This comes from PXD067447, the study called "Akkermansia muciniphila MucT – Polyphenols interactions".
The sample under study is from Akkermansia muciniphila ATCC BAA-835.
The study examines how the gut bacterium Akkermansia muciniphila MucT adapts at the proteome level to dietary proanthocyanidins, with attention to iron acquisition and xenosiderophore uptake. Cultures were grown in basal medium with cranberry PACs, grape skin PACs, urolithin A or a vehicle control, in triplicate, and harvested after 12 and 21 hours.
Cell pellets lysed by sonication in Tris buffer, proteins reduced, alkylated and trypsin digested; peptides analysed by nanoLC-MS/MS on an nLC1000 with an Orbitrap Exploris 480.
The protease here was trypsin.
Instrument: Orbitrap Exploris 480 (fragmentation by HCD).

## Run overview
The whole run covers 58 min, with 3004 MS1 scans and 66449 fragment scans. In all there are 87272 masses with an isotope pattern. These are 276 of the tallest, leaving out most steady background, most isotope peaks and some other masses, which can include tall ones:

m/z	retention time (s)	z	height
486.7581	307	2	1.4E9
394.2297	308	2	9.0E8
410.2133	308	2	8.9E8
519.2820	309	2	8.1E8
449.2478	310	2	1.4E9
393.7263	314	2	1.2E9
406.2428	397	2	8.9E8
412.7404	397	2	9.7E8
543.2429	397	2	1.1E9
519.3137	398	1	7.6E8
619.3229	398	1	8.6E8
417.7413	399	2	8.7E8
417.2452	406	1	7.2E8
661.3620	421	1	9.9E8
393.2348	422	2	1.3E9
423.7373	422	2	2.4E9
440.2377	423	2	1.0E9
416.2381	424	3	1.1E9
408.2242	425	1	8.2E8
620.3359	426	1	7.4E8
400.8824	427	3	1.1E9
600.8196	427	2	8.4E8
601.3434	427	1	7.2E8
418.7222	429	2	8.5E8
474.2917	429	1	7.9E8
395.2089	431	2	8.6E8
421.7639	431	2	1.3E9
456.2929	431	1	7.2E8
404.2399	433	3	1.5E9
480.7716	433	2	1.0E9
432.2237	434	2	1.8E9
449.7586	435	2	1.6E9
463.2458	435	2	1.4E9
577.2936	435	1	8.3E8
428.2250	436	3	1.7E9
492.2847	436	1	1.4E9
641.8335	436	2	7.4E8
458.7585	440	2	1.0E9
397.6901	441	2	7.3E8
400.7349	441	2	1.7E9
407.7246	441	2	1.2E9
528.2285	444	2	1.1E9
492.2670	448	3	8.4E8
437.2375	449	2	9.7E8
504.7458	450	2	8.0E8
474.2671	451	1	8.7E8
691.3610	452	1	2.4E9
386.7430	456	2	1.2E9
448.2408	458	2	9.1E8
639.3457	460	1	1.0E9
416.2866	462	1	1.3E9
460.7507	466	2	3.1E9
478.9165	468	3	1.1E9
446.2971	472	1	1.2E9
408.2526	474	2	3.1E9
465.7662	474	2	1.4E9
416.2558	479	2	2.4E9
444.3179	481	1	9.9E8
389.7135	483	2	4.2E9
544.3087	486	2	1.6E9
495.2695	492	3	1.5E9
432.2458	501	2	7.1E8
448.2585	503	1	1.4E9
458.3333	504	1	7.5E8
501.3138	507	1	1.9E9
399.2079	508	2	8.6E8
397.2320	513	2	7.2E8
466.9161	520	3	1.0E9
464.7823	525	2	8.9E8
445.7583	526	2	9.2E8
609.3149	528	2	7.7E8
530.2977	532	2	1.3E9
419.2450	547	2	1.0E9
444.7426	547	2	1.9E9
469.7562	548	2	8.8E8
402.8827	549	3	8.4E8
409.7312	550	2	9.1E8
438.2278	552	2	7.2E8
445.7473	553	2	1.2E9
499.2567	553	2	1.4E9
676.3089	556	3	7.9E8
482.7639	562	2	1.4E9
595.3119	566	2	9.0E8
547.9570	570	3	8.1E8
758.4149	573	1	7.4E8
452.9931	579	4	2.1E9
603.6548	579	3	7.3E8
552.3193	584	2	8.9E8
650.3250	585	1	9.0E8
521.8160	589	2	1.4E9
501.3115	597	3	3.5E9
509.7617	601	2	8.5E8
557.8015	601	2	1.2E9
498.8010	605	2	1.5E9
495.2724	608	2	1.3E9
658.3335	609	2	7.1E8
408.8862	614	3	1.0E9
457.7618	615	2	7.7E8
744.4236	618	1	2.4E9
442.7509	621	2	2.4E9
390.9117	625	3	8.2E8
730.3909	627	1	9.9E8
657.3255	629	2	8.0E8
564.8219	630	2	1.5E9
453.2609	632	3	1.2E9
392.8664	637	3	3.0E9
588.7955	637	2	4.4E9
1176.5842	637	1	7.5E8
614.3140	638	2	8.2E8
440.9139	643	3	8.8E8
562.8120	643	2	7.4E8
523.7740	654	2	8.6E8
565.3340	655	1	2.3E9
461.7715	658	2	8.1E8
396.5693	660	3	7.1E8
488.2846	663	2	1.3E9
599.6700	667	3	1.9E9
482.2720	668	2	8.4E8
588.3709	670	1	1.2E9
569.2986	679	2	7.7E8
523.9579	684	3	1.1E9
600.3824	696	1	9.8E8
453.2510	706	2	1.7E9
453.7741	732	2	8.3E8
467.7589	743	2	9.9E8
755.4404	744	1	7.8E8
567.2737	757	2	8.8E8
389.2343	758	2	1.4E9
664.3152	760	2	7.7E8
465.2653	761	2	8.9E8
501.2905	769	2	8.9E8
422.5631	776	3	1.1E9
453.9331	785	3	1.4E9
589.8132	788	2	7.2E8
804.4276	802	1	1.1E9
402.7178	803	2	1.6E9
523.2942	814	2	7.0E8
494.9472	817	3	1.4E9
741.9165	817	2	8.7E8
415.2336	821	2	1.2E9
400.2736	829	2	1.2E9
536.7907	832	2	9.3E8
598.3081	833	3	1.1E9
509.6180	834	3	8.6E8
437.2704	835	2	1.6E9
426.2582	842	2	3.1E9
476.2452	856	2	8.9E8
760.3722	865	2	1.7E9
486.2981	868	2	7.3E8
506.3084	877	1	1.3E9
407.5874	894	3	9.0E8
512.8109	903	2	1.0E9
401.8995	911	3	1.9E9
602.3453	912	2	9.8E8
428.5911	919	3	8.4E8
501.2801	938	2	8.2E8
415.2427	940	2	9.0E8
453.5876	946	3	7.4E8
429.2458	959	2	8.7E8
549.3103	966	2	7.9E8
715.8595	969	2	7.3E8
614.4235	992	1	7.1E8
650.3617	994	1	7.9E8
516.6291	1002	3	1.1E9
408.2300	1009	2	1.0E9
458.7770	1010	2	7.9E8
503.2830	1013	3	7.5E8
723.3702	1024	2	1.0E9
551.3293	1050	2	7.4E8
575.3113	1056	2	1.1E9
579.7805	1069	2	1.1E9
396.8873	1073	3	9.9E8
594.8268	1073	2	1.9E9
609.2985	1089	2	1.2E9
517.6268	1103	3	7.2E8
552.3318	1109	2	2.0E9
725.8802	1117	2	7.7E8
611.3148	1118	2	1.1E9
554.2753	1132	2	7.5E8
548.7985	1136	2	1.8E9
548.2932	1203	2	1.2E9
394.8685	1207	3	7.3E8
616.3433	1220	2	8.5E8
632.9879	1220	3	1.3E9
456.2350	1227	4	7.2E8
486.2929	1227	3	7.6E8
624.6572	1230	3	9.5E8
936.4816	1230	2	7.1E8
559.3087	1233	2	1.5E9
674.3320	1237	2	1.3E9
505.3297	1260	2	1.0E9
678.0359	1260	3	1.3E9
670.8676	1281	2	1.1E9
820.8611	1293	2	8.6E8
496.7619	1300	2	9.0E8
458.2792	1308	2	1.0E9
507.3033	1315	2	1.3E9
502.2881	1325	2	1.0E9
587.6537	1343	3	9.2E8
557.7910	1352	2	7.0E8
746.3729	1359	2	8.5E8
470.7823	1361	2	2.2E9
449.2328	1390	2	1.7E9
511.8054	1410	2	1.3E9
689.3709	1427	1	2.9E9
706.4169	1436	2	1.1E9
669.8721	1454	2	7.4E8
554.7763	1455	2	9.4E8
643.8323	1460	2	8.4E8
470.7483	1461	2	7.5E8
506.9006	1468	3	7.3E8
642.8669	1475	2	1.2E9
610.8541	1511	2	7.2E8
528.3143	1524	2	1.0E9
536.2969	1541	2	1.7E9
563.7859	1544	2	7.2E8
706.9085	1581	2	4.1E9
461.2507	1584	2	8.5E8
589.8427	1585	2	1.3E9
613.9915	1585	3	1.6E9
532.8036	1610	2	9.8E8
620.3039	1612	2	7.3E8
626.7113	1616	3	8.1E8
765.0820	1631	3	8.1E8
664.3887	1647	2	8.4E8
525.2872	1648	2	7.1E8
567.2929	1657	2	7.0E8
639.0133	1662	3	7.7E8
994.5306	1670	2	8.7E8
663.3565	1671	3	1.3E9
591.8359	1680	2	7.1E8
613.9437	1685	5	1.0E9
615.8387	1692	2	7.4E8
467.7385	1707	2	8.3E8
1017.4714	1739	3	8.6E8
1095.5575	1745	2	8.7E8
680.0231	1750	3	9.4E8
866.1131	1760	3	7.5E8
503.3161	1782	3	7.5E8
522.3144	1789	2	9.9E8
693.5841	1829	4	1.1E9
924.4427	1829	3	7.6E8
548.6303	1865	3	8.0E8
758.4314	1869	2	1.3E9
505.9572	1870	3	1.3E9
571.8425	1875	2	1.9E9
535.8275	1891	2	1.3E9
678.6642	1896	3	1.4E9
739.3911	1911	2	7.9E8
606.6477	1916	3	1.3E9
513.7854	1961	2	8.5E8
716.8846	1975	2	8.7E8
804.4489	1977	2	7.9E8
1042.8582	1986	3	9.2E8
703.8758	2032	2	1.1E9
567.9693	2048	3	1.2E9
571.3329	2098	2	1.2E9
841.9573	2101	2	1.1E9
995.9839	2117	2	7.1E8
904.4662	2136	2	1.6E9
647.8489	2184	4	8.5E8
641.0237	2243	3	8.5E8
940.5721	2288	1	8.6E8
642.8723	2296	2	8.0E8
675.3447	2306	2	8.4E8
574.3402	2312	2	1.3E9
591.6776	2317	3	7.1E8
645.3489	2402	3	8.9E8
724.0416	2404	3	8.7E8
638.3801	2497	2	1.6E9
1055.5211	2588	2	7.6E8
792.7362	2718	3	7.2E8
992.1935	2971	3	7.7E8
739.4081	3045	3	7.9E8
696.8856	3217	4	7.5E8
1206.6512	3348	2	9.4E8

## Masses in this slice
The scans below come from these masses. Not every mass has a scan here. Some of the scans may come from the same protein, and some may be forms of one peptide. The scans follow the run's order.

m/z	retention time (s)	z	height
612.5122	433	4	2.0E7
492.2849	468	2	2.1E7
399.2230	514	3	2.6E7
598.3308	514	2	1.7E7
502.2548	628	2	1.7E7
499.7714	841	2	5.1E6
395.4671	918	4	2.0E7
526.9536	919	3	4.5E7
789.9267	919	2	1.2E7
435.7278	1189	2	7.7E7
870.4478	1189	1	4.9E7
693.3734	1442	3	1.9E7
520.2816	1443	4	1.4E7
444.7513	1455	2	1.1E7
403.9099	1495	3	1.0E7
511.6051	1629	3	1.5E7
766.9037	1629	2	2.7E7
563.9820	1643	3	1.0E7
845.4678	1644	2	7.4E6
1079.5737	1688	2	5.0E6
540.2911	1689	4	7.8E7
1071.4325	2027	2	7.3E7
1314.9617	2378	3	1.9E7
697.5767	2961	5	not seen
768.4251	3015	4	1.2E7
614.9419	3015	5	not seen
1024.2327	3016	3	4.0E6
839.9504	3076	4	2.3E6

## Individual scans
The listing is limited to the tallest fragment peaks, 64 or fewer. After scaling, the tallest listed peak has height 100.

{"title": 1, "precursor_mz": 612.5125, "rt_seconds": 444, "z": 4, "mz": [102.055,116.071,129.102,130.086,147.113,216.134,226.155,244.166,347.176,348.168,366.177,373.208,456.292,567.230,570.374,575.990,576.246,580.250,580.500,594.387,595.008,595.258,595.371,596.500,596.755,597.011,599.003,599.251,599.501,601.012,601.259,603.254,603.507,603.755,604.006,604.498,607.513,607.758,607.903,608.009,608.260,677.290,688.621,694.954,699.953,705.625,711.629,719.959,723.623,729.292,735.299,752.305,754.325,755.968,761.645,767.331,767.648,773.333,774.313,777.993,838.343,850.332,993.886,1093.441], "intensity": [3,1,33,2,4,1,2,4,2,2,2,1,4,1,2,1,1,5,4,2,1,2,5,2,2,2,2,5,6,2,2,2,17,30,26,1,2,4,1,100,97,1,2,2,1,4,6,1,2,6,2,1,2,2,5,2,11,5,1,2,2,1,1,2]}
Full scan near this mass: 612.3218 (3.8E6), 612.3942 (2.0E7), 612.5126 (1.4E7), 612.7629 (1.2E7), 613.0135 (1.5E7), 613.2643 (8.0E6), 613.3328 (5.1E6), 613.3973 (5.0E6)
Suggested sequence: none found

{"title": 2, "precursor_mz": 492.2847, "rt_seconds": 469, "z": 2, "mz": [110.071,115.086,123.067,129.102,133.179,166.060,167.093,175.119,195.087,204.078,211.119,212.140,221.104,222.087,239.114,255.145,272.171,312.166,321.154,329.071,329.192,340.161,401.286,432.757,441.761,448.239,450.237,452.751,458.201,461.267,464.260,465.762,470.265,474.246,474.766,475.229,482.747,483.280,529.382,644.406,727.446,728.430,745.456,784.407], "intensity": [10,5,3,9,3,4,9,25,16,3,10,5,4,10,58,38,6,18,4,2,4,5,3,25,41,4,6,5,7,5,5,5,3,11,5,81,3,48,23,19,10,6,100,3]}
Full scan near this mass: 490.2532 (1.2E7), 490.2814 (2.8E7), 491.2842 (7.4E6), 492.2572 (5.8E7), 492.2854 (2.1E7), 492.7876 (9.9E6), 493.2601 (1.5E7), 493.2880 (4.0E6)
Suggested sequence: THTDKILR
Confidence in the match: 0.99
Other contenders: none found
Peaks accounted for: 110.071: Imm-H, 175.119: y1, 211.119: a2, 221.104: b2-H2O, 239.114: b2, 312.166: a3, 340.161: b3, 401.286: y3, 432.757: y7-H2O 2+, 441.761: y7 2+, 483.280: prec-H2O 2+, 529.382: y4, 644.406: y5, 727.446: y6-H2O, 728.430: y6-NH3, 745.456: y6

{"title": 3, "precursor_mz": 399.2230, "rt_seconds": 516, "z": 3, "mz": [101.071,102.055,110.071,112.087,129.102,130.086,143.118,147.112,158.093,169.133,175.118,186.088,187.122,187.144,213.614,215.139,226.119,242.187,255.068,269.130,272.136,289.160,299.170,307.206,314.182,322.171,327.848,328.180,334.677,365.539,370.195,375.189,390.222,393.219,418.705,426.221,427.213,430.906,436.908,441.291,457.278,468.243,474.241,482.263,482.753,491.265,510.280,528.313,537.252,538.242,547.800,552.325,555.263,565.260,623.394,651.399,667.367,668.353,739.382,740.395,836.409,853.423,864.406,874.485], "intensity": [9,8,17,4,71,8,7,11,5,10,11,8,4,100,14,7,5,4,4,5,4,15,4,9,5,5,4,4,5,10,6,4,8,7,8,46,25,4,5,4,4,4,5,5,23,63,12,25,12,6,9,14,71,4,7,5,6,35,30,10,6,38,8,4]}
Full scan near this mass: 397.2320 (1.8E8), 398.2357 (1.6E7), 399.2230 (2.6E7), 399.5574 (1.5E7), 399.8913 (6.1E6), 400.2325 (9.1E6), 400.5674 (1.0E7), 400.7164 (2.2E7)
Suggested sequence: TLKNAIEHNR
Confidence in the match: 0.99
Other contenders: none found
Peaks accounted for: 102.055: Imm-E, 110.071: Imm-H, 112.087: Imm-R-NH3, 158.093: y1-NH3, 175.118: y1, 186.088: int. NA, 187.144: a2, 213.614: y3 2+, 215.139: b2, 242.187: int. LK, 269.130: y4-H2O 2+, 272.136: y2-NH3, 289.160: y2, 299.170: int. NAI, 314.182: int. KNA, 327.848: y8 3+, 328.180: y8 3+ 13C, 334.677: y5 2+, 365.539: y9 3+, 370.195: y6 2+, 393.219: prec-H2O 3+, 418.705: y7-NH3 2+, 426.221: y3, 427.213: y7 2+, 457.278: b4, 482.263: y8-H2O 2+, 482.753: y8-NH3 2+, 491.265: y8 2+, 528.313: b5, 537.252: y4-H2O, 538.242: y4-NH3, 547.800: y9 2+, 555.263: y4, 623.394: b6-H2O, 668.353: y5, 739.382: y6, 836.409: y7-NH3, 853.423: y7

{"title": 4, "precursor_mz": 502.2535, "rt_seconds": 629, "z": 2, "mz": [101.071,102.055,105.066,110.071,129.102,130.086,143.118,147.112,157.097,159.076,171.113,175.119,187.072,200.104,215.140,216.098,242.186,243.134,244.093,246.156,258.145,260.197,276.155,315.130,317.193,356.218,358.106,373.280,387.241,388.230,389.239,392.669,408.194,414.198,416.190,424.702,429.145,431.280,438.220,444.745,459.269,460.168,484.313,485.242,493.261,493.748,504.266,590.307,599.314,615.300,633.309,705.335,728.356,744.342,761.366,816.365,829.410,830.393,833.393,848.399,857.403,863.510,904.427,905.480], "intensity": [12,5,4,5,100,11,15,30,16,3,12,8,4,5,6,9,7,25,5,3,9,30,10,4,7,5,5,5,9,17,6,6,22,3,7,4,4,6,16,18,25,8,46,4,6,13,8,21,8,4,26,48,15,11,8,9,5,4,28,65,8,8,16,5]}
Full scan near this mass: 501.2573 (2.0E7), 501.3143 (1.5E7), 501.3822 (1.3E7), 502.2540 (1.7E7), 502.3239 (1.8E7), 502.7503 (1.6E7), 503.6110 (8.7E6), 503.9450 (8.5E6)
Suggested sequence: VAQDMAAAAR
Confidence in the match: 0.99
Other contenders: none found
Peaks accounted for: 101.071: Imm-Q, 143.118: a2, 171.113: b2, 175.119: y1, 246.156: y2, 315.130: int. AQD, 317.193: y3, 388.230: y4, 408.194: y8-H2O 2+, 414.198: b4, 459.269: y5, 590.307: y6, 705.335: y7, 816.365: y8-NH3, 833.393: y8, 904.427: y9
Probably co-isolated: GVSQEDIEK [z=2] - 147.112: y1, 157.097: b2, 276.155: y2, 389.239: y3, 504.266: y4, 633.309: y5, 761.366: y6, 848.399: y7

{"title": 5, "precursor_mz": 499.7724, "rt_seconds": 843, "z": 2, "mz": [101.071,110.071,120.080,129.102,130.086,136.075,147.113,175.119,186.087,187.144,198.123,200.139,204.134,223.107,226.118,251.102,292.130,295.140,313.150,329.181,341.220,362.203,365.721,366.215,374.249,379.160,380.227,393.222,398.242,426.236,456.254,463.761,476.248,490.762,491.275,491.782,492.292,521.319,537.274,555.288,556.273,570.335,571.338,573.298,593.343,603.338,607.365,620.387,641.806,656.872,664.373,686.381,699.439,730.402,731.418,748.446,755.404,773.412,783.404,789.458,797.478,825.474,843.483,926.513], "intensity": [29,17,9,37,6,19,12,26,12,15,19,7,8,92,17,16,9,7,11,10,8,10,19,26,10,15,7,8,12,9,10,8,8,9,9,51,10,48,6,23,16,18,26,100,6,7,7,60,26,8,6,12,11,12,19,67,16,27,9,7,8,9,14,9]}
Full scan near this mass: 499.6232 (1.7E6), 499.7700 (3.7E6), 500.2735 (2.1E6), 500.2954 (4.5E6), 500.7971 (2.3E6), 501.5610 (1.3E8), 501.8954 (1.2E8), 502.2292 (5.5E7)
Suggested sequence: SYQVFARK
Confidence in the match: 0.90
Other contenders: none found
Peaks accounted for: 101.071: Imm-Q, 120.080: Imm-F, 129.102: y1-H2O, 130.086: y1-NH3, 136.075: Imm-Y, 147.113: y1, 223.107: a2, 251.102: b2, 366.215: y6-NH3 2+, 374.249: y3, 379.160: b3, 456.254: y7 2+, 521.319: y4, 620.387: y5, 731.418: y6-NH3, 748.446: y6
Probably co-isolated: RIHSLFAR [z=2] - 175.119: y1, 393.222: y3, 593.343: y5, 607.365: b5, 730.402: y6, 825.474: b7, 843.483: y7

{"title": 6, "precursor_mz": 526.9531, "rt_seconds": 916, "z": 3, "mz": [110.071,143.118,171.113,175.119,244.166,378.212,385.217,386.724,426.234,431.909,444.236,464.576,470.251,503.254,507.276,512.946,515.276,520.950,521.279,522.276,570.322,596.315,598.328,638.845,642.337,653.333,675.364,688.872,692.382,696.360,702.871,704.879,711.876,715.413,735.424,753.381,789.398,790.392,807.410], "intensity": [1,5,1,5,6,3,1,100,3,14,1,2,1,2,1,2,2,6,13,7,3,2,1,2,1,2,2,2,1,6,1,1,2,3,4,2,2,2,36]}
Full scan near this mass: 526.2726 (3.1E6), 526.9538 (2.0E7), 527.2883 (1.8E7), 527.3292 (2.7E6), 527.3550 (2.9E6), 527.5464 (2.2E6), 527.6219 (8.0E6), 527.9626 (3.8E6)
Suggested sequence: GIDHIRDLRDNVR
Confidence in the match: 0.98
Other contenders: none found
Peaks accounted for: 110.071: Imm-H, 143.118: a2, 171.113: b2, 175.119: y1, 378.212: y6-NH3 2+, 385.217: int. IRD, 386.724: y6 2+, 431.909: y10 3+, 444.236: y7 2+, 470.251: y11 3+, 503.254: y4, 520.950: prec-H2O 3+, 521.279: prec-NH3 3+, 522.276: int. DHIR, 570.322: y9-NH3 2+, 596.315: b10 2+, 638.845: y10-NH3 2+, 642.337: y5-NH3, 653.333: b11 2+, 675.364: b6-NH3, 692.382: b6, 696.360: y11-NH3 2+, 702.871: b12 2+, 704.879: y11 2+, 789.398: b7-H2O, 807.410: b7

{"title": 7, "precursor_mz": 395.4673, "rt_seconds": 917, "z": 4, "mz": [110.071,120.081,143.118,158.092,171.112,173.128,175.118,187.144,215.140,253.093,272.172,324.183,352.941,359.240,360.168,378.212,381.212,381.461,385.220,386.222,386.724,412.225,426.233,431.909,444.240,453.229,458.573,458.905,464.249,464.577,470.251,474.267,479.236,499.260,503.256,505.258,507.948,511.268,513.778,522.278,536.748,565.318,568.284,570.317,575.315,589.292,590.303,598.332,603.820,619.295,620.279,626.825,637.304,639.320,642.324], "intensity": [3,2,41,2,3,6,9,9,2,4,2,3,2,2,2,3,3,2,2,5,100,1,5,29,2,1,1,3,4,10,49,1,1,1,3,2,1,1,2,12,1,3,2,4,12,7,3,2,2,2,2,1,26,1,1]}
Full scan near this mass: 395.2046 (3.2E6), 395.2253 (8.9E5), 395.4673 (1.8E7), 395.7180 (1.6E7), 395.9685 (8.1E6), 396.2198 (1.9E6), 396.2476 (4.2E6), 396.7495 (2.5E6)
The same neutral mass as scan 6, in a different charge state and at about the same time. The peaks in common include that scan's b2, y1, y4, y6 2+, y7 2+, y10 3+ and y11 3+.
Suggested sequence: GIDHIRDLRDNVR
Confidence in the match: 0.99
Other contenders: none found
Peaks accounted for: 110.071: Imm-H, 143.118: a2, 158.092: y1-NH3, 171.112: b2, 175.118: y1, 253.093: int. DH, 324.183: y10 4+, 352.941: y11 4+, 378.212: y6-NH3 2+, 381.212: y12 4+, 381.461: y12 4+ 13C, 385.220: int. IRD, 386.222: y9 3+, 386.724: y6 2+, 431.909: y10 3+, 444.240: y7 2+, 470.251: y11 3+, 499.260: int. LRDN, 503.256: y4, 507.948: y12 3+, 513.778: y8-NH3 2+, 522.278: int. DHIR, 570.317: y9-NH3 2+, 642.324: y5-NH3

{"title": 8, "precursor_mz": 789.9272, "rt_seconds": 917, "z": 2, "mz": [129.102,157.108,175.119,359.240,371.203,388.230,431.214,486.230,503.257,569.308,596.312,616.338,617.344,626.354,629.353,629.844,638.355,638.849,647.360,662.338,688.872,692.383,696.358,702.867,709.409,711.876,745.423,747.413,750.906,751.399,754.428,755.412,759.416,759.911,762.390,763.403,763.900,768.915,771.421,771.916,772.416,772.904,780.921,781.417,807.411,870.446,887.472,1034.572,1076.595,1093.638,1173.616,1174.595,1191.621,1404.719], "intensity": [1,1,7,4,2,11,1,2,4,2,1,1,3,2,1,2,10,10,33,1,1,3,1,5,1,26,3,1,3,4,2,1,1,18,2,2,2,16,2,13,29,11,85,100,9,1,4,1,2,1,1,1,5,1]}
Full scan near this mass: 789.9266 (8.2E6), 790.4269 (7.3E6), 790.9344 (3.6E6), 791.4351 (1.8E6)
Same neutral mass as scan 6, at another charge and at about the same time. Shared peaks include scan 6's b6, b7, b10 2+, b12 2+, y1 and y4.
Suggested sequence: GIDHIRDLRDNVR
Confidence in the match: 0.99
Other contenders: none found
Peaks accounted for: 157.108: y1-H2O, 175.119: y1, 371.203: y3-NH3, 388.230: y3, 486.230: y4-NH3, 503.257: y4, 596.312: b10 2+, 638.355: y10-H2O 2+, 638.849: y10-NH3 2+, 647.360: y10 2+, 692.383: b6, 696.358: y11-NH3 2+, 702.867: b12 2+, 754.428: y6-H2O, 755.412: y6-NH3, 780.921: prec-H2O 2+, 781.417: prec-NH3 2+, 807.411: b7, 870.446: y7-NH3, 887.472: y7, 1076.595: b9, 1173.616: b10-H2O, 1174.595: b10-NH3, 1191.621: b10

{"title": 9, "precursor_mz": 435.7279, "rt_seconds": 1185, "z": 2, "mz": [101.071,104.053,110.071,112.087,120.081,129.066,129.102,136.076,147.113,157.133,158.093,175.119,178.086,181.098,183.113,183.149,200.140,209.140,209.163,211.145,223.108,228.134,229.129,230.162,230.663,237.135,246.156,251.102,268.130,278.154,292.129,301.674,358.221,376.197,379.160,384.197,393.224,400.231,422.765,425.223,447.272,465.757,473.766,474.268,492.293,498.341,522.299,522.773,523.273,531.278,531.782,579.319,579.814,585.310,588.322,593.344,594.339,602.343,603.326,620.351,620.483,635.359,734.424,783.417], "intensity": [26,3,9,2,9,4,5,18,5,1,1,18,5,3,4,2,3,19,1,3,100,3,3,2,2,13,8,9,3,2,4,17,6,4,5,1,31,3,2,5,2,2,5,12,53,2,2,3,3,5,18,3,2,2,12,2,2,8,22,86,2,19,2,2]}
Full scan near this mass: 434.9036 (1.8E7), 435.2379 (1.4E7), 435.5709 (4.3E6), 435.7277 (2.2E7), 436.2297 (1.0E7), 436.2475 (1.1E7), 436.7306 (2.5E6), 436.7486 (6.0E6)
Relative to scan 5, the neutral mass is about 128.09 Da lighter. Recurring here: scan 5's b2 and b3. Moved by the same mass: that scan's y3 to 246.156 (y2 here), y4 to 393.224 (y3 here), y5 to 492.293 (y4 here), y6 to 620.351 (y5 here).
Suggested sequence: SYQVFAR
Confidence in the match: 0.99
Other contenders: none found
Peaks accounted for: 101.071: Imm-Q, 112.087: Imm-R-NH3, 120.081: Imm-F, 136.076: Imm-Y, 158.093: y1-NH3, 175.119: y1, 200.140: int. QV-CO, 223.108: a2, 228.134: int. QV, 229.129: y2-NH3, 246.156: y2, 251.102: b2, 292.129: int. YQ, 376.197: y3-NH3, 379.160: b3, 393.224: y3, 492.293: y4, 603.326: y5-NH3, 620.351: y5, 783.417: y6
Probably co-isolated: HVPIFMK [z=2] - 147.113: y1, 237.135: b2, 278.154: y2, 425.223: y3, 447.272: b4, 594.339: b5, 635.359: y5, 734.424: y6

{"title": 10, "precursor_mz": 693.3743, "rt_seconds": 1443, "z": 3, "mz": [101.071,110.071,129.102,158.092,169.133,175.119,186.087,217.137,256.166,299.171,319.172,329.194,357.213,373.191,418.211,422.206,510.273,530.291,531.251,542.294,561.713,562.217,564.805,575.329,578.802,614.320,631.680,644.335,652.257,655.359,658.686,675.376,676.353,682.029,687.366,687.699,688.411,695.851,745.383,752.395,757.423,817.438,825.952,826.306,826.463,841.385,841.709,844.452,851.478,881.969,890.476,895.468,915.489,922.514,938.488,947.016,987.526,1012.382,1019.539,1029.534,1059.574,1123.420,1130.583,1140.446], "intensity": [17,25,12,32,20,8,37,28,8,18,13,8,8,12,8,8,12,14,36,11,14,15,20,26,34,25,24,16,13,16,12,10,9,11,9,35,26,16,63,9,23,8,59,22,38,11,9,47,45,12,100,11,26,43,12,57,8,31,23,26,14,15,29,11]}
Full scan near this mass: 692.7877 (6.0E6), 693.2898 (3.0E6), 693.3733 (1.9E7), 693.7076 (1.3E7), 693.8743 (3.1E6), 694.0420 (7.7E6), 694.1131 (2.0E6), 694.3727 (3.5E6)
Suggested sequence: NAIEHNRLAHAYLFVGPR
Confidence in the match: 0.99
Other contenders: none found
Peaks accounted for: 110.071: Imm-H, 158.092: a2, 175.119: y1, 186.087: b2, 299.171: b3, 329.194: y3, 418.211: b7 2+, 510.273: b9 2+, 530.291: y9 2+, 575.329: y5, 578.802: b10 2+, 614.320: b11 2+, 631.680: y16 3+, 655.359: y17 3+, 687.366: prec-H2O 3+, 687.699: prec-NH3 3+, 688.411: y6, 695.851: b12 2+, 752.395: b13 2+, 757.423: y13 2+, 817.438: y14-NH3 2+, 825.952: y14 2+, 851.478: y7, 890.476: y15 2+, 895.468: b16-NH3 2+, 922.514: y8, 947.016: y16 2+, 1019.539: b9, 1059.574: y9

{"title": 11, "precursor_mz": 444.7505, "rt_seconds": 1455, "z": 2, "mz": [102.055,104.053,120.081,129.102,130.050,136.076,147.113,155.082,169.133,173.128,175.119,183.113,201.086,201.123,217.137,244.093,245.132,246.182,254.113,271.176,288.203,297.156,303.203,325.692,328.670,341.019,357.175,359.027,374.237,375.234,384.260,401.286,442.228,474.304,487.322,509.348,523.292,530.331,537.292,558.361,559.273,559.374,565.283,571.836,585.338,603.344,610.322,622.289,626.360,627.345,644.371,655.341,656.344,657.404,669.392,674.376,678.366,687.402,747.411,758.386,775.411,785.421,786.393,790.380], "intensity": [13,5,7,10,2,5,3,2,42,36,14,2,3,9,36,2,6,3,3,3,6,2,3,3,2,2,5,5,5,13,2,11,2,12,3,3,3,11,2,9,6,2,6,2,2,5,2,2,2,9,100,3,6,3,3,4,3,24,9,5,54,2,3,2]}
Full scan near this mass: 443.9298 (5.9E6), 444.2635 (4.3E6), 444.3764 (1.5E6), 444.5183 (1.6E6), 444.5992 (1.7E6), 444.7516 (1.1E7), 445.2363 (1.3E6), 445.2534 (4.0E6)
Suggested sequence: LMNELIR
Confidence in the match: 0.95
Other contenders: IMNELLR (0.05)
Fragments explained for the first candidate: 102.055: Imm-E, 104.053: Imm-M, 175.119: y1, 217.137: a2, 244.093: int. NE, 245.132: b2, 271.176: y2-NH3, 288.203: y2, 357.175: int. NEL, 384.260: y3-NH3, 401.286: y3, 530.331: y4, 626.360: y5-H2O, 627.345: y5-NH3, 644.371: y5, 758.386: y6-NH3, 775.411: y6
Probably co-isolated: SLEALAGVK [z=2] - 147.113: y1, 201.123: b2, 246.182: y2, 303.203: y3, 374.237: y4, 487.322: y5, 558.361: y6, 687.402: y7

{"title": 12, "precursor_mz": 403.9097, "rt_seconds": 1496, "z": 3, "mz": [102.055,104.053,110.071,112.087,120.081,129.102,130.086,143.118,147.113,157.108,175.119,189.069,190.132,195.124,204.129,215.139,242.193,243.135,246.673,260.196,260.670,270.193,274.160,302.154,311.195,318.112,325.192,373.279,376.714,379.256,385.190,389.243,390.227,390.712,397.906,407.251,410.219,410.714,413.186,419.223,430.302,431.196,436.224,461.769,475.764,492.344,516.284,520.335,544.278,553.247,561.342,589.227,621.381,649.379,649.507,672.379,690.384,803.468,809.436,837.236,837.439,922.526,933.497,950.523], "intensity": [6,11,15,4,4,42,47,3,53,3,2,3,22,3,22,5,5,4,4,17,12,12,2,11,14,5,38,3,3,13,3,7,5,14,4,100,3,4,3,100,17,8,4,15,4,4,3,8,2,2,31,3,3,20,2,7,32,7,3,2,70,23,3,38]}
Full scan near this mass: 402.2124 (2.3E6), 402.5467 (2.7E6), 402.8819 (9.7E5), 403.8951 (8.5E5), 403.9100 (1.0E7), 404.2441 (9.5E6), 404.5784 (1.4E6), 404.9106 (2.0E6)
Suggested sequence: RLHLEMGLIK
Confidence in the match: 0.99
Other contenders: none found
Peaks accounted for: 102.055: Imm-E, 104.053: Imm-M, 110.071: Imm-H, 112.087: Imm-R-NH3, 129.102: y1-H2O, 130.086: y1-NH3, 147.113: y1, 189.069: int. MG, 195.124: b3-H2O 2+, 204.129: b3 2+, 215.139: int. LE-CO, 243.135: int. LE, 260.196: y2, 260.670: b4 2+, 270.193: b2, 302.154: int. MGL, 318.112: int. EMG, 325.192: b5 2+, 373.279: y3, 379.256: a3, 389.243: b3-H2O, 390.227: b3-NH3, 390.712: b6 2+, 397.906: prec-H2O 3+, 407.251: b3, 410.219: b7-H2O 2+, 410.714: b7-NH3 2+, 419.223: b7 2+, 430.302: y4, 431.196: int. LEMG, 475.764: b8 2+, 520.335: b4, 561.342: y5, 621.381: a5, 649.379: b5, 672.379: y6-H2O, 690.384: y6, 803.468: y7, 837.439: b7, 922.526: a8, 933.497: b8-NH3, 950.523: b8

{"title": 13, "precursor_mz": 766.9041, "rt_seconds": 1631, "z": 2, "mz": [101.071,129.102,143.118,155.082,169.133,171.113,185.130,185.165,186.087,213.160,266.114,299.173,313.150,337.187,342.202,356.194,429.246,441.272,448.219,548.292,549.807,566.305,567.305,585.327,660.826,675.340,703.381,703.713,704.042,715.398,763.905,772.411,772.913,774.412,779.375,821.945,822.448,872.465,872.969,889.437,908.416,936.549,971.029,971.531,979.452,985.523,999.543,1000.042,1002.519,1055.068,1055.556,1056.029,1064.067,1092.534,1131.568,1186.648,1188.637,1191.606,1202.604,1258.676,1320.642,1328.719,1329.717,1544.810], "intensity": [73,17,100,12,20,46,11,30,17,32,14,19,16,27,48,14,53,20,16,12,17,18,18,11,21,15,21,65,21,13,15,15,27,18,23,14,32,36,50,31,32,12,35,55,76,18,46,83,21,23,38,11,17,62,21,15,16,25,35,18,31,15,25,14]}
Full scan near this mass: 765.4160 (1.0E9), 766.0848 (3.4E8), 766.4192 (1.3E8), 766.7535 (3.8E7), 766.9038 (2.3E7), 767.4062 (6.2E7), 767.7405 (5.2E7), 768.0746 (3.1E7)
Suggested sequence: LVEVLAETEDKMR
Confidence in the match: 0.99
Other contenders: none found
Peaks accounted for: 185.165: a2, 213.160: b2, 342.202: b3, 441.272: b4, 660.826: y11 2+, 779.375: y6, 908.416: y7, 979.452: y8, 1092.534: y9, 1191.606: y10, 1320.642: y11
Probably co-isolated: LAVMRDGNKIAELDVNAVESR [z=3] - 185.130: b2, 675.340: y6, 774.412: y7, 889.437: y8, 985.523: b9, 1002.519: y9, 1131.568: y10, 1202.604: y11

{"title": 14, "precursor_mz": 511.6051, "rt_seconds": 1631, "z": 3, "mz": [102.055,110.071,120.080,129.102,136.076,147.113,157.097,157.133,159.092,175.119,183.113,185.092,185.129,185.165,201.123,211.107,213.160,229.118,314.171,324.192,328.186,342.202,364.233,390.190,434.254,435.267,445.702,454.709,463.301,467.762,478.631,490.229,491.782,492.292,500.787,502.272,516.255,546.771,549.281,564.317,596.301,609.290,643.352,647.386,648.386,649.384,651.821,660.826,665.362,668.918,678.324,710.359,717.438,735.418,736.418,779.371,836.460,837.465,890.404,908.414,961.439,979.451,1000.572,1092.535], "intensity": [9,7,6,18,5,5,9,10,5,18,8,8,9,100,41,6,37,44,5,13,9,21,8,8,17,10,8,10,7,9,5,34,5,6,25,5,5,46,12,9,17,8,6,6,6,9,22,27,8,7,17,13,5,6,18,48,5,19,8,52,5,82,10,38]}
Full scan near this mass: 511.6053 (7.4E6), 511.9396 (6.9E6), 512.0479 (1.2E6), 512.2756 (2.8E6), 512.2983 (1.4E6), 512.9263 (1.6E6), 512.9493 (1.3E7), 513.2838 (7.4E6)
Same neutral mass as scan 13, in a different charge state and at about the same time. Shared peaks include that scan's b2, b3, y6, y7, y8, y9 and y11 2+.
Suggested sequence: LVEVLAETEDKMR
Confidence in the match: 0.99
Other contenders: none found
Peaks accounted for: 102.055: Imm-E, 157.133: int. LA-CO, 175.119: y1, 185.129: int. LA, 185.165: a2, 201.123: int. VE-CO, 211.107: int. VE-H2O, 213.160: b2, 229.118: int. VE, 314.171: int. LAE, 324.192: b3-H2O, 328.186: int. VEV, 342.202: b3, 390.190: y6 2+, 434.254: y3, 445.702: y7-H2O 2+, 454.709: y7 2+, 490.229: y8 2+, 546.771: y9 2+, 549.281: y4, 596.301: y10 2+, 651.821: y11-H2O 2+, 660.826: y11 2+, 678.324: y5, 710.359: y12 2+, 736.418: b7-H2O, 779.371: y6, 837.465: b8-H2O, 890.404: y7-H2O, 908.414: y7, 961.439: y8-H2O, 979.451: y8, 1092.535: y9
Probably co-isolated: ILHVPSLDGLPEEEKKLK [z=4] - 147.113: y1, 364.233: b3, 463.301: b4, 647.386: b6, 1000.572: y8

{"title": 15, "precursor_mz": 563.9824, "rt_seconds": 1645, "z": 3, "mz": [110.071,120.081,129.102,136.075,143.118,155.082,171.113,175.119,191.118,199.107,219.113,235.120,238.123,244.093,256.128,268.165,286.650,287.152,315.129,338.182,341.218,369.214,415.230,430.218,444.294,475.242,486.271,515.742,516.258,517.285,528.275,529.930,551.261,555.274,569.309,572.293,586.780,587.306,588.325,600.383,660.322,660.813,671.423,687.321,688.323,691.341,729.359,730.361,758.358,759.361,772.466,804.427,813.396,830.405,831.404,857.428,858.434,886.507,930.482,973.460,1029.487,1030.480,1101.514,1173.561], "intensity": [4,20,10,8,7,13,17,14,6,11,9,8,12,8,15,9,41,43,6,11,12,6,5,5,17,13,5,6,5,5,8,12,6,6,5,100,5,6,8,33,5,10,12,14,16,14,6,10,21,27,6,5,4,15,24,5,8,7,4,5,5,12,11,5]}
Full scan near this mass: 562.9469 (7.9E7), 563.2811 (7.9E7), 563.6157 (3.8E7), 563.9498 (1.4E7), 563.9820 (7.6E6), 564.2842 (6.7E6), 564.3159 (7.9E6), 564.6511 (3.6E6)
Suggested sequence: GKGDGIYINTAGVGIVR
Confidence in the match: 0.99
Other contenders: none found
Peaks accounted for: 136.075: Imm-Y, 175.119: y1, 256.128: b6-NH3 2+, 444.294: y4, 528.275: b6, 600.383: y6, 671.423: y7, 691.341: b7, 772.466: y8, 804.427: b8, 886.507: y9
Probably co-isolated: TPGLFAAGDVADPHYR [z=3] - 199.107: b2, 338.182: y2, 369.214: b4, 475.242: y3, 572.293: y4, 687.321: y5, 758.358: y6, 830.405: b9, 857.428: y7

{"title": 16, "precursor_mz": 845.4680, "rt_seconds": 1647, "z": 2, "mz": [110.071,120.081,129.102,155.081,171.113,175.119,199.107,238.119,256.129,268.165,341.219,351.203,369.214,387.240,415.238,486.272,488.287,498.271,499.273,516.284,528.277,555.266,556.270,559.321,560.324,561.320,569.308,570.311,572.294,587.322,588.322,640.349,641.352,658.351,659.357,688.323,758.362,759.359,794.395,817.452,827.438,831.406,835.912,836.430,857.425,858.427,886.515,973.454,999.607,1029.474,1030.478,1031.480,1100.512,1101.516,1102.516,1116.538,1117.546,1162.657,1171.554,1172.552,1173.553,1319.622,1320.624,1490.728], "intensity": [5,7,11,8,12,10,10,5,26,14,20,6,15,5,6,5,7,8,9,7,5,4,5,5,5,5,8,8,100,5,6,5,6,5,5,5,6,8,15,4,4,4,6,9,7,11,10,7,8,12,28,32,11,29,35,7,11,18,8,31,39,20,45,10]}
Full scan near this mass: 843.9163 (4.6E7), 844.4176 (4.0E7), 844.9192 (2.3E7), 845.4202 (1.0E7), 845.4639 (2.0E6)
Same neutral mass as scan 15, at another charge and at about the same time. The peaks in common include that scan's b6, y1 and y9.
Suggested sequence: GKGDGIYINTAGVGIVR
Confidence in the match: 0.90
Other contenders: none found
Peaks accounted for: 175.119: y1, 528.277: b6, 886.515: y9, 1162.657: y11
Probably co-isolated: TPGLFAAGDVADPHYR [z=2] - 199.107: b2, 256.129: b3, 369.214: b4, 516.284: b5, 572.294: y4, 587.322: b6, 658.351: b7, 758.362: y6, 857.425: y7, 1029.474: y9, 1100.512: y10, 1171.554: y11

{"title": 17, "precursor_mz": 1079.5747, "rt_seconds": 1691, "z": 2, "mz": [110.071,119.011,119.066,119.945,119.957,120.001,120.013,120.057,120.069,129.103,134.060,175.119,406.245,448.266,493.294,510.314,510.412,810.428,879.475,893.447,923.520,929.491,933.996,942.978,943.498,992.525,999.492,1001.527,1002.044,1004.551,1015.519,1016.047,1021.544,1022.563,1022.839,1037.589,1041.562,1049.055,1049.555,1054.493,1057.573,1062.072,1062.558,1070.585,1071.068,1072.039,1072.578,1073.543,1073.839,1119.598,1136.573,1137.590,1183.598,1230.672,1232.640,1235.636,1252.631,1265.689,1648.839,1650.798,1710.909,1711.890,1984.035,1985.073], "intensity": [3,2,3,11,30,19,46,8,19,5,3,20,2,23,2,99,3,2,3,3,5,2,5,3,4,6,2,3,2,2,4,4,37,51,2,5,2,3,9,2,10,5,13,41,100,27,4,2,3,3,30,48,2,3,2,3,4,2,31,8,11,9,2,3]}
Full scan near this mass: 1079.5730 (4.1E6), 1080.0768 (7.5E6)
Suggested sequence: KYRPLTFDDVLGQDHVVR
Confidence in the match: 0.99
Other contenders: none found
Peaks accounted for: 110.071: Imm-H, 175.119: y1, 448.266: b3, 493.294: y4-NH3, 510.314: y4, 810.428: y7, 893.447: b15 2+, 923.520: y8, 933.996: y16 2+, 942.978: b16 2+, 992.525: b17 2+, 1004.551: y9-H2O, 1015.519: y17 2+, 1021.544: b8, 1022.563: y9, 1070.585: prec-H2O 2+, 1071.068: prec-NH3 2+, 1119.598: y10-H2O, 1136.573: b9, 1137.590: y10, 1235.636: b10, 1252.631: y11, 1648.839: b14, 1710.909: y15, 1984.035: b17

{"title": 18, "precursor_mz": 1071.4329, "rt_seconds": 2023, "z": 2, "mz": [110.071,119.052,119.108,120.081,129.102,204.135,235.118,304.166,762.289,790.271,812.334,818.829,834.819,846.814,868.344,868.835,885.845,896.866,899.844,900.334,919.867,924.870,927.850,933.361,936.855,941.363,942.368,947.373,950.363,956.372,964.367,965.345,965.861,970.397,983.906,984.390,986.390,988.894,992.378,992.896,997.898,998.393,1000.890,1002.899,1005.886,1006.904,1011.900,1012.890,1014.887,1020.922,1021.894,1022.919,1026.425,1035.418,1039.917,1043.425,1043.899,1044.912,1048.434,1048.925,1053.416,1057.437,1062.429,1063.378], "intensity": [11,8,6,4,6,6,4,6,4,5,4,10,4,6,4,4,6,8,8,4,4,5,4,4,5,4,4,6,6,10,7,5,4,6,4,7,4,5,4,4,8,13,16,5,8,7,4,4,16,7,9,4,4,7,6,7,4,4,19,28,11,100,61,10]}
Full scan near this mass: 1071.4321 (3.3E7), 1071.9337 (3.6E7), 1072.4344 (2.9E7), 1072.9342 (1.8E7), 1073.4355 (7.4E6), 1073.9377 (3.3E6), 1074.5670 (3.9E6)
Suggested sequence: no peptide assigned

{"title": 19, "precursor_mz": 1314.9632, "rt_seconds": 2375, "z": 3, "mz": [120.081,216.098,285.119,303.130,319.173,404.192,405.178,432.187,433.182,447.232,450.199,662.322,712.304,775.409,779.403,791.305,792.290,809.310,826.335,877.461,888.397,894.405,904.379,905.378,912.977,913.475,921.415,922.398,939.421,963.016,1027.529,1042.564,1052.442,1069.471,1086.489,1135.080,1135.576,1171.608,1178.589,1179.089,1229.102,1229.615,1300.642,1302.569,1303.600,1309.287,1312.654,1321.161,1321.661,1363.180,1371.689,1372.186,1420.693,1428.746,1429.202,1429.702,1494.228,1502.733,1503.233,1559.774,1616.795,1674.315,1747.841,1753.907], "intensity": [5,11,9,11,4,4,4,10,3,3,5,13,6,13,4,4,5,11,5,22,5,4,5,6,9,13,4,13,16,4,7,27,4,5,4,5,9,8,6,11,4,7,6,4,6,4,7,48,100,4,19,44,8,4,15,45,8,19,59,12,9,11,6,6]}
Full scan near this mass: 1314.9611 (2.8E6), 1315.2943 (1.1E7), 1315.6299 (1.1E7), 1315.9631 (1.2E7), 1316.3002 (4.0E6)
Suggested sequence: TNSFFDNLFDTPSTSSQTQAPVEKEEPAVLSQQSGR
Confidence in the match: 0.99
Other contenders: none found
Peaks accounted for: 120.081: Imm-F, 216.098: b2, 285.119: b3-H2O, 303.130: b3, 319.173: y3, 432.187: b4-H2O, 447.232: y4, 450.199: b4, 662.322: y6, 712.304: b6, 775.409: y7, 779.403: y14 2+, 809.310: b7-NH3, 826.335: b7, 877.461: y16 2+, 912.977: y17 2+, 913.475: y17 2+ 13C, 921.415: b8-H2O, 922.398: b8-NH3, 939.421: b8, 1027.529: y19 2+, 1042.564: y10, 1069.471: b9-NH3, 1086.489: b9, 1135.080: y21 2+, 1135.576: y21 2+ 13C, 1171.608: y11, 1178.589: y22 2+, 1179.089: y22 2+ 13C, 1229.102: y23 2+, 1300.642: y12, 1302.569: b11, 1309.287: prec-NH3 3+, 1312.654: y25-NH3 2+, 1321.161: y25 2+, 1321.661: y25 2+ 13C, 1363.180: y26-NH3 2+, 1371.689: y26 2+, 1372.186: y26 2+ 13C, 1420.693: y27-NH3 2+, 1428.746: y13, 1429.202: y27 2+, 1429.702: y27 2+ 13C, 1494.228: y28-NH3 2+, 1502.733: y28 2+, 1503.233: y28 2+ 13C, 1753.907: y16

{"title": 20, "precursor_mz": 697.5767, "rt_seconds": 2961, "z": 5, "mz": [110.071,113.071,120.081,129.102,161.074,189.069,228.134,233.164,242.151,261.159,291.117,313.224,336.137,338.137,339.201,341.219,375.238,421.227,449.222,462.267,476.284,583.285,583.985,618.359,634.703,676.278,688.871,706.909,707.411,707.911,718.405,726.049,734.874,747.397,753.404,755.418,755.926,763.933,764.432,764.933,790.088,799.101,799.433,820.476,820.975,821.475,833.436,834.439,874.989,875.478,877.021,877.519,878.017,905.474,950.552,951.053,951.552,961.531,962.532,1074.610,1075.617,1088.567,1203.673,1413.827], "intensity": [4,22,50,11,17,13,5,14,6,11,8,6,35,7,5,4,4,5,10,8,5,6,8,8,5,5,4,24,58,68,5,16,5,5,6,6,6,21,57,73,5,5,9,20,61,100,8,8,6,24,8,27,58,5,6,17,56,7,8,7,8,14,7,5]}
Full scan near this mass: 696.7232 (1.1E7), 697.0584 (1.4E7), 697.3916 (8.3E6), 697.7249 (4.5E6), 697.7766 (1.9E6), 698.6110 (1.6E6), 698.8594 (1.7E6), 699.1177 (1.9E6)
Suggested sequence: [+26.0157]-CQRFDLRPIPSEIIAEHLLHIASAEGVSLSR
Confidence in the match: 0.30
Other contenders: none found
Peaks accounted for: 110.071: Imm-H, 120.081: Imm-F, 375.238: y3, 462.267: y4, 618.359: y6, 676.278: b5, 718.405: y14-NH3 2+, 734.874: b12 2+, 747.397: y7, 753.404: b19 3+, 799.101: b20 3+, 799.433: b20 3+ 13C, 905.474: y9

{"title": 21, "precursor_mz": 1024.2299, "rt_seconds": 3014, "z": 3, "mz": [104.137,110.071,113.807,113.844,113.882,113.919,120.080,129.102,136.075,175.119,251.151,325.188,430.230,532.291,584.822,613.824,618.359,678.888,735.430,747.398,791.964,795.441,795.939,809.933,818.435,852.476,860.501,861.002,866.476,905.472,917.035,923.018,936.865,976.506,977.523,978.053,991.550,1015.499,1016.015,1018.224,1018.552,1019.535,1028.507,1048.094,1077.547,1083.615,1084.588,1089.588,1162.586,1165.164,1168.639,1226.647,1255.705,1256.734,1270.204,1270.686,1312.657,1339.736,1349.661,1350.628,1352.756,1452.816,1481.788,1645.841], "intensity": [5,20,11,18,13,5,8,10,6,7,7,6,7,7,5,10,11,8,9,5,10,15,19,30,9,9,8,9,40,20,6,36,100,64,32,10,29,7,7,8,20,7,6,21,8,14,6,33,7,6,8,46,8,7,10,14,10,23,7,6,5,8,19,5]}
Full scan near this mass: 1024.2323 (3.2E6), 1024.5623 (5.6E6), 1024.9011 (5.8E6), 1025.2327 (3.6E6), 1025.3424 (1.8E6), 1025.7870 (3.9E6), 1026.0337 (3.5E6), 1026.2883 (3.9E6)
Suggested sequence: FDLRPIPSEIIAEHLLHIASAEGVSLSR
Confidence in the match: 0.99
Other contenders: none found
Peaks accounted for: 110.071: Imm-H, 120.080: Imm-F, 175.119: y1, 251.151: int. HL, 532.291: b4, 584.822: b10 2+, 613.824: y12 2+, 618.359: y6, 747.398: y7, 795.441: y15 2+, 795.939: y15 2+ 13C, 809.933: b14 2+, 818.435: y8, 866.476: b15 2+, 905.472: y9, 923.018: b16 2+, 936.865: y26 3+, 976.506: y10, 991.550: b17 2+, 1018.224: prec-H2O 3+, 1018.552: prec-NH3 3+, 1048.094: b18 2+, 1083.615: b19 2+, 1089.588: y11, 1168.639: b10, 1226.647: y12, 1270.204: y24 2+, 1339.736: y13, 1352.756: b12, 1452.816: y14, 1481.788: b13

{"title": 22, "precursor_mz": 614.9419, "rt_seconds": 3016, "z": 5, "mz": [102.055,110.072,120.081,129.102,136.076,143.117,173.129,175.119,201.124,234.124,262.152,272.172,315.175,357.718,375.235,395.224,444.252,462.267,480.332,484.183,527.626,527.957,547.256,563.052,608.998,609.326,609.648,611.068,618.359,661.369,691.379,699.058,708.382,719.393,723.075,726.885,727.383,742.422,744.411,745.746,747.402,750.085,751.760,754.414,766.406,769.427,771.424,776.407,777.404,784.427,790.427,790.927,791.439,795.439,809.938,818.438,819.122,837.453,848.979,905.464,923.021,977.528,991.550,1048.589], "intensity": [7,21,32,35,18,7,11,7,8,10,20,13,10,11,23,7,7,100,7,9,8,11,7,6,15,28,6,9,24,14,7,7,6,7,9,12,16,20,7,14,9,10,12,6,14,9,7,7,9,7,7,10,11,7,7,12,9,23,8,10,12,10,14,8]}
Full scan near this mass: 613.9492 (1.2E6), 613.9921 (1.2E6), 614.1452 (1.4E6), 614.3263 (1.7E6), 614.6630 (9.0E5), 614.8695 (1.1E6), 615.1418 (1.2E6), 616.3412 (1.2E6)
Same neutral mass as scan 21, at another charge and at about the same time. The peaks in common include scan 21's b16 2+, b17 2+, y1, y6, y7, y8, y9 and y15 2+.
Suggested sequence: FDLRPIPSEIIAEHLLHIASAEGVSLSR
Confidence in the match: 0.99
Other contenders: none found
Peaks accounted for: 102.055: Imm-E, 110.072: Imm-H, 120.081: Imm-F, 173.129: int. SL-CO, 175.119: y1, 201.124: int. SL, 262.152: y2, 315.175: b5 2+, 375.235: y3, 444.252: y4-H2O, 462.267: y4, 480.332: int. LRPI, 618.359: y6, 661.369: b17 3+, 699.058: b18 3+, 742.422: b6, 747.402: y7, 751.760: b20 3+, 795.439: y15 2+, 809.938: b14 2+, 818.438: y8, 837.453: b23 3+, 905.464: y9, 923.021: b16 2+, 991.550: b17 2+

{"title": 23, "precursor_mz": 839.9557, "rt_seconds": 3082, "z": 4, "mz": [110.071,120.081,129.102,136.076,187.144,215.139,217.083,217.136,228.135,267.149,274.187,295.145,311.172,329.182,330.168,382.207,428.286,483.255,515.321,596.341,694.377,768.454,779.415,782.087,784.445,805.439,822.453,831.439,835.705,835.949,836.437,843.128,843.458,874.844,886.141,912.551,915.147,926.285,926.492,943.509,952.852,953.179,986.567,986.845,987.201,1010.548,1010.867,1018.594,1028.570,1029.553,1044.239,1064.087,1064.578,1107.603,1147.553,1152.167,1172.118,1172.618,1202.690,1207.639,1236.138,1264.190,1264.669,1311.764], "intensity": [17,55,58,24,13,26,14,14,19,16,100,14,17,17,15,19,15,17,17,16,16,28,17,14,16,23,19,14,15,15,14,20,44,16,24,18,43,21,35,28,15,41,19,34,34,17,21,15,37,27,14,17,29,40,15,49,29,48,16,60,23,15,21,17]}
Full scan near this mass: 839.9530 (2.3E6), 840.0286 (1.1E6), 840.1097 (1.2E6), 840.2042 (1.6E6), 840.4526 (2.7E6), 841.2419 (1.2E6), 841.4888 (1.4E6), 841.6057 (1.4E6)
Suggested sequence: GGLTATLSEIAESAGLTVKLNEMSIPVREDVR
Confidence in the match: 0.90
Other contenders: none found
Peaks accounted for: 228.135: b3, 274.187: y2, 311.172: b4-H2O, 329.182: b4, 330.168: int. LSE, 382.207: b5-H2O, 483.255: b6-H2O, 596.341: b7-H2O, 779.415: y13 2+, 805.439: y22 3+, 835.705: prec-NH3 4+, 835.949: prec-NH3 4+ 13C, 843.128: y23 3+, 843.458: y14 2+, 886.141: y24 3+, 915.147: y25 3+, 943.509: b10, 952.852: y26 3+, 953.179: y26 3+ 13C, 1028.570: y18 2+, 1064.087: y19 2+, 1107.603: y20 2+, 1172.118: y21 2+, 1172.618: y21 2+ 13C, 1207.639: y22 2+, 1264.190: y23 2+

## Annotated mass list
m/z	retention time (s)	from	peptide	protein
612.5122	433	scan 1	unknown	-
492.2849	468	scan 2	THTDKILR	dnaX
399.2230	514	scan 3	TLKNAIEHNR	dnaX
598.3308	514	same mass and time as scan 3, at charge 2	TLKNAIEHNR	dnaX
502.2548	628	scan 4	VAQDMAAAAR	Hydrogenase expression/formation protein HypE (B2UKV3)
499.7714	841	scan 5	SYQVFARK	dnaX
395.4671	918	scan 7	GIDHIRDLRDNVR	dnaX
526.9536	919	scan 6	GIDHIRDLRDNVR	dnaX
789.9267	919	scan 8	GIDHIRDLRDNVR	dnaX
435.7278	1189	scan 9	SYQVFAR	dnaX
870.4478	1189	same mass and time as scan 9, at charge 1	SYQVFAR	dnaX
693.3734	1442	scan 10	NAIEHNRLAHAYLFVGPR	dnaX
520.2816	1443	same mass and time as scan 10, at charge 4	NAIEHNRLAHAYLFVGPR	dnaX
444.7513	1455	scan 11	LMNELIR	Hydrogenase expression/formation protein HypE (B2UKV3)
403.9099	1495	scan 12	RLHLEMGLIK	dnaX
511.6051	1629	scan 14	LVEVLAETEDKMR	dnaX
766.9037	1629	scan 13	LVEVLAETEDKMR	dnaX
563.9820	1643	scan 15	GKGDGIYINTAGVGIVR	Hydrogenase expression/formation protein HypE (B2UKV3)
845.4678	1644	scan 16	GKGDGIYINTAGVGIVR	Hydrogenase expression/formation protein HypE (B2UKV3)
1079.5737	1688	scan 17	KYRPLTFDDVLGQDHVVR	dnaX
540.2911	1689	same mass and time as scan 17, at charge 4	KYRPLTFDDVLGQDHVVR	dnaX
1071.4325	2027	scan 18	unknown	-
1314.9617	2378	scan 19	TNSFFDNLFDTPSTSSQTQAPVEKEEPAVLSQQSGR	dnaX
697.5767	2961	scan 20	[+26.0157]-CQRFDLRPIPSEIIAEHLLHIASAEGVSLSR (only a guess)	dnaX, if the peptide is right
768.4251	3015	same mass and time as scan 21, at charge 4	FDLRPIPSEIIAEHLLHIASAEGVSLSR	dnaX
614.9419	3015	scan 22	FDLRPIPSEIIAEHLLHIASAEGVSLSR	dnaX
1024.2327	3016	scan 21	FDLRPIPSEIIAEHLLHIASAEGVSLSR	dnaX
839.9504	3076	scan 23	GGLTATLSEIAESAGLTVKLNEMSIPVREDVR	Hydrogenase expression/formation protein HypE (B2UKV3)

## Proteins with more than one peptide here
- Scans 2, 3, 5, 6, 7, 8, 9, 10, 12, 13, 14, 17, 19, 21 and 22: 11 peptides of DNA polymerase III subunit gamma/tau (dnaX, B2URG8). These scans cover residues 2-47, 100-112, 173-200, 321-341, 347-356 and 543-578 of its 732 residues. Scan 20 may belong here too.
- Scans 4, 11, 15, 16 and 23: 4 peptides of Hydrogenase expression/formation protein HypE (Amuc_1402, B2UKV3). These scans cover residues 24-30, 117-126, 143-159 and 231-262 of its 344 residues.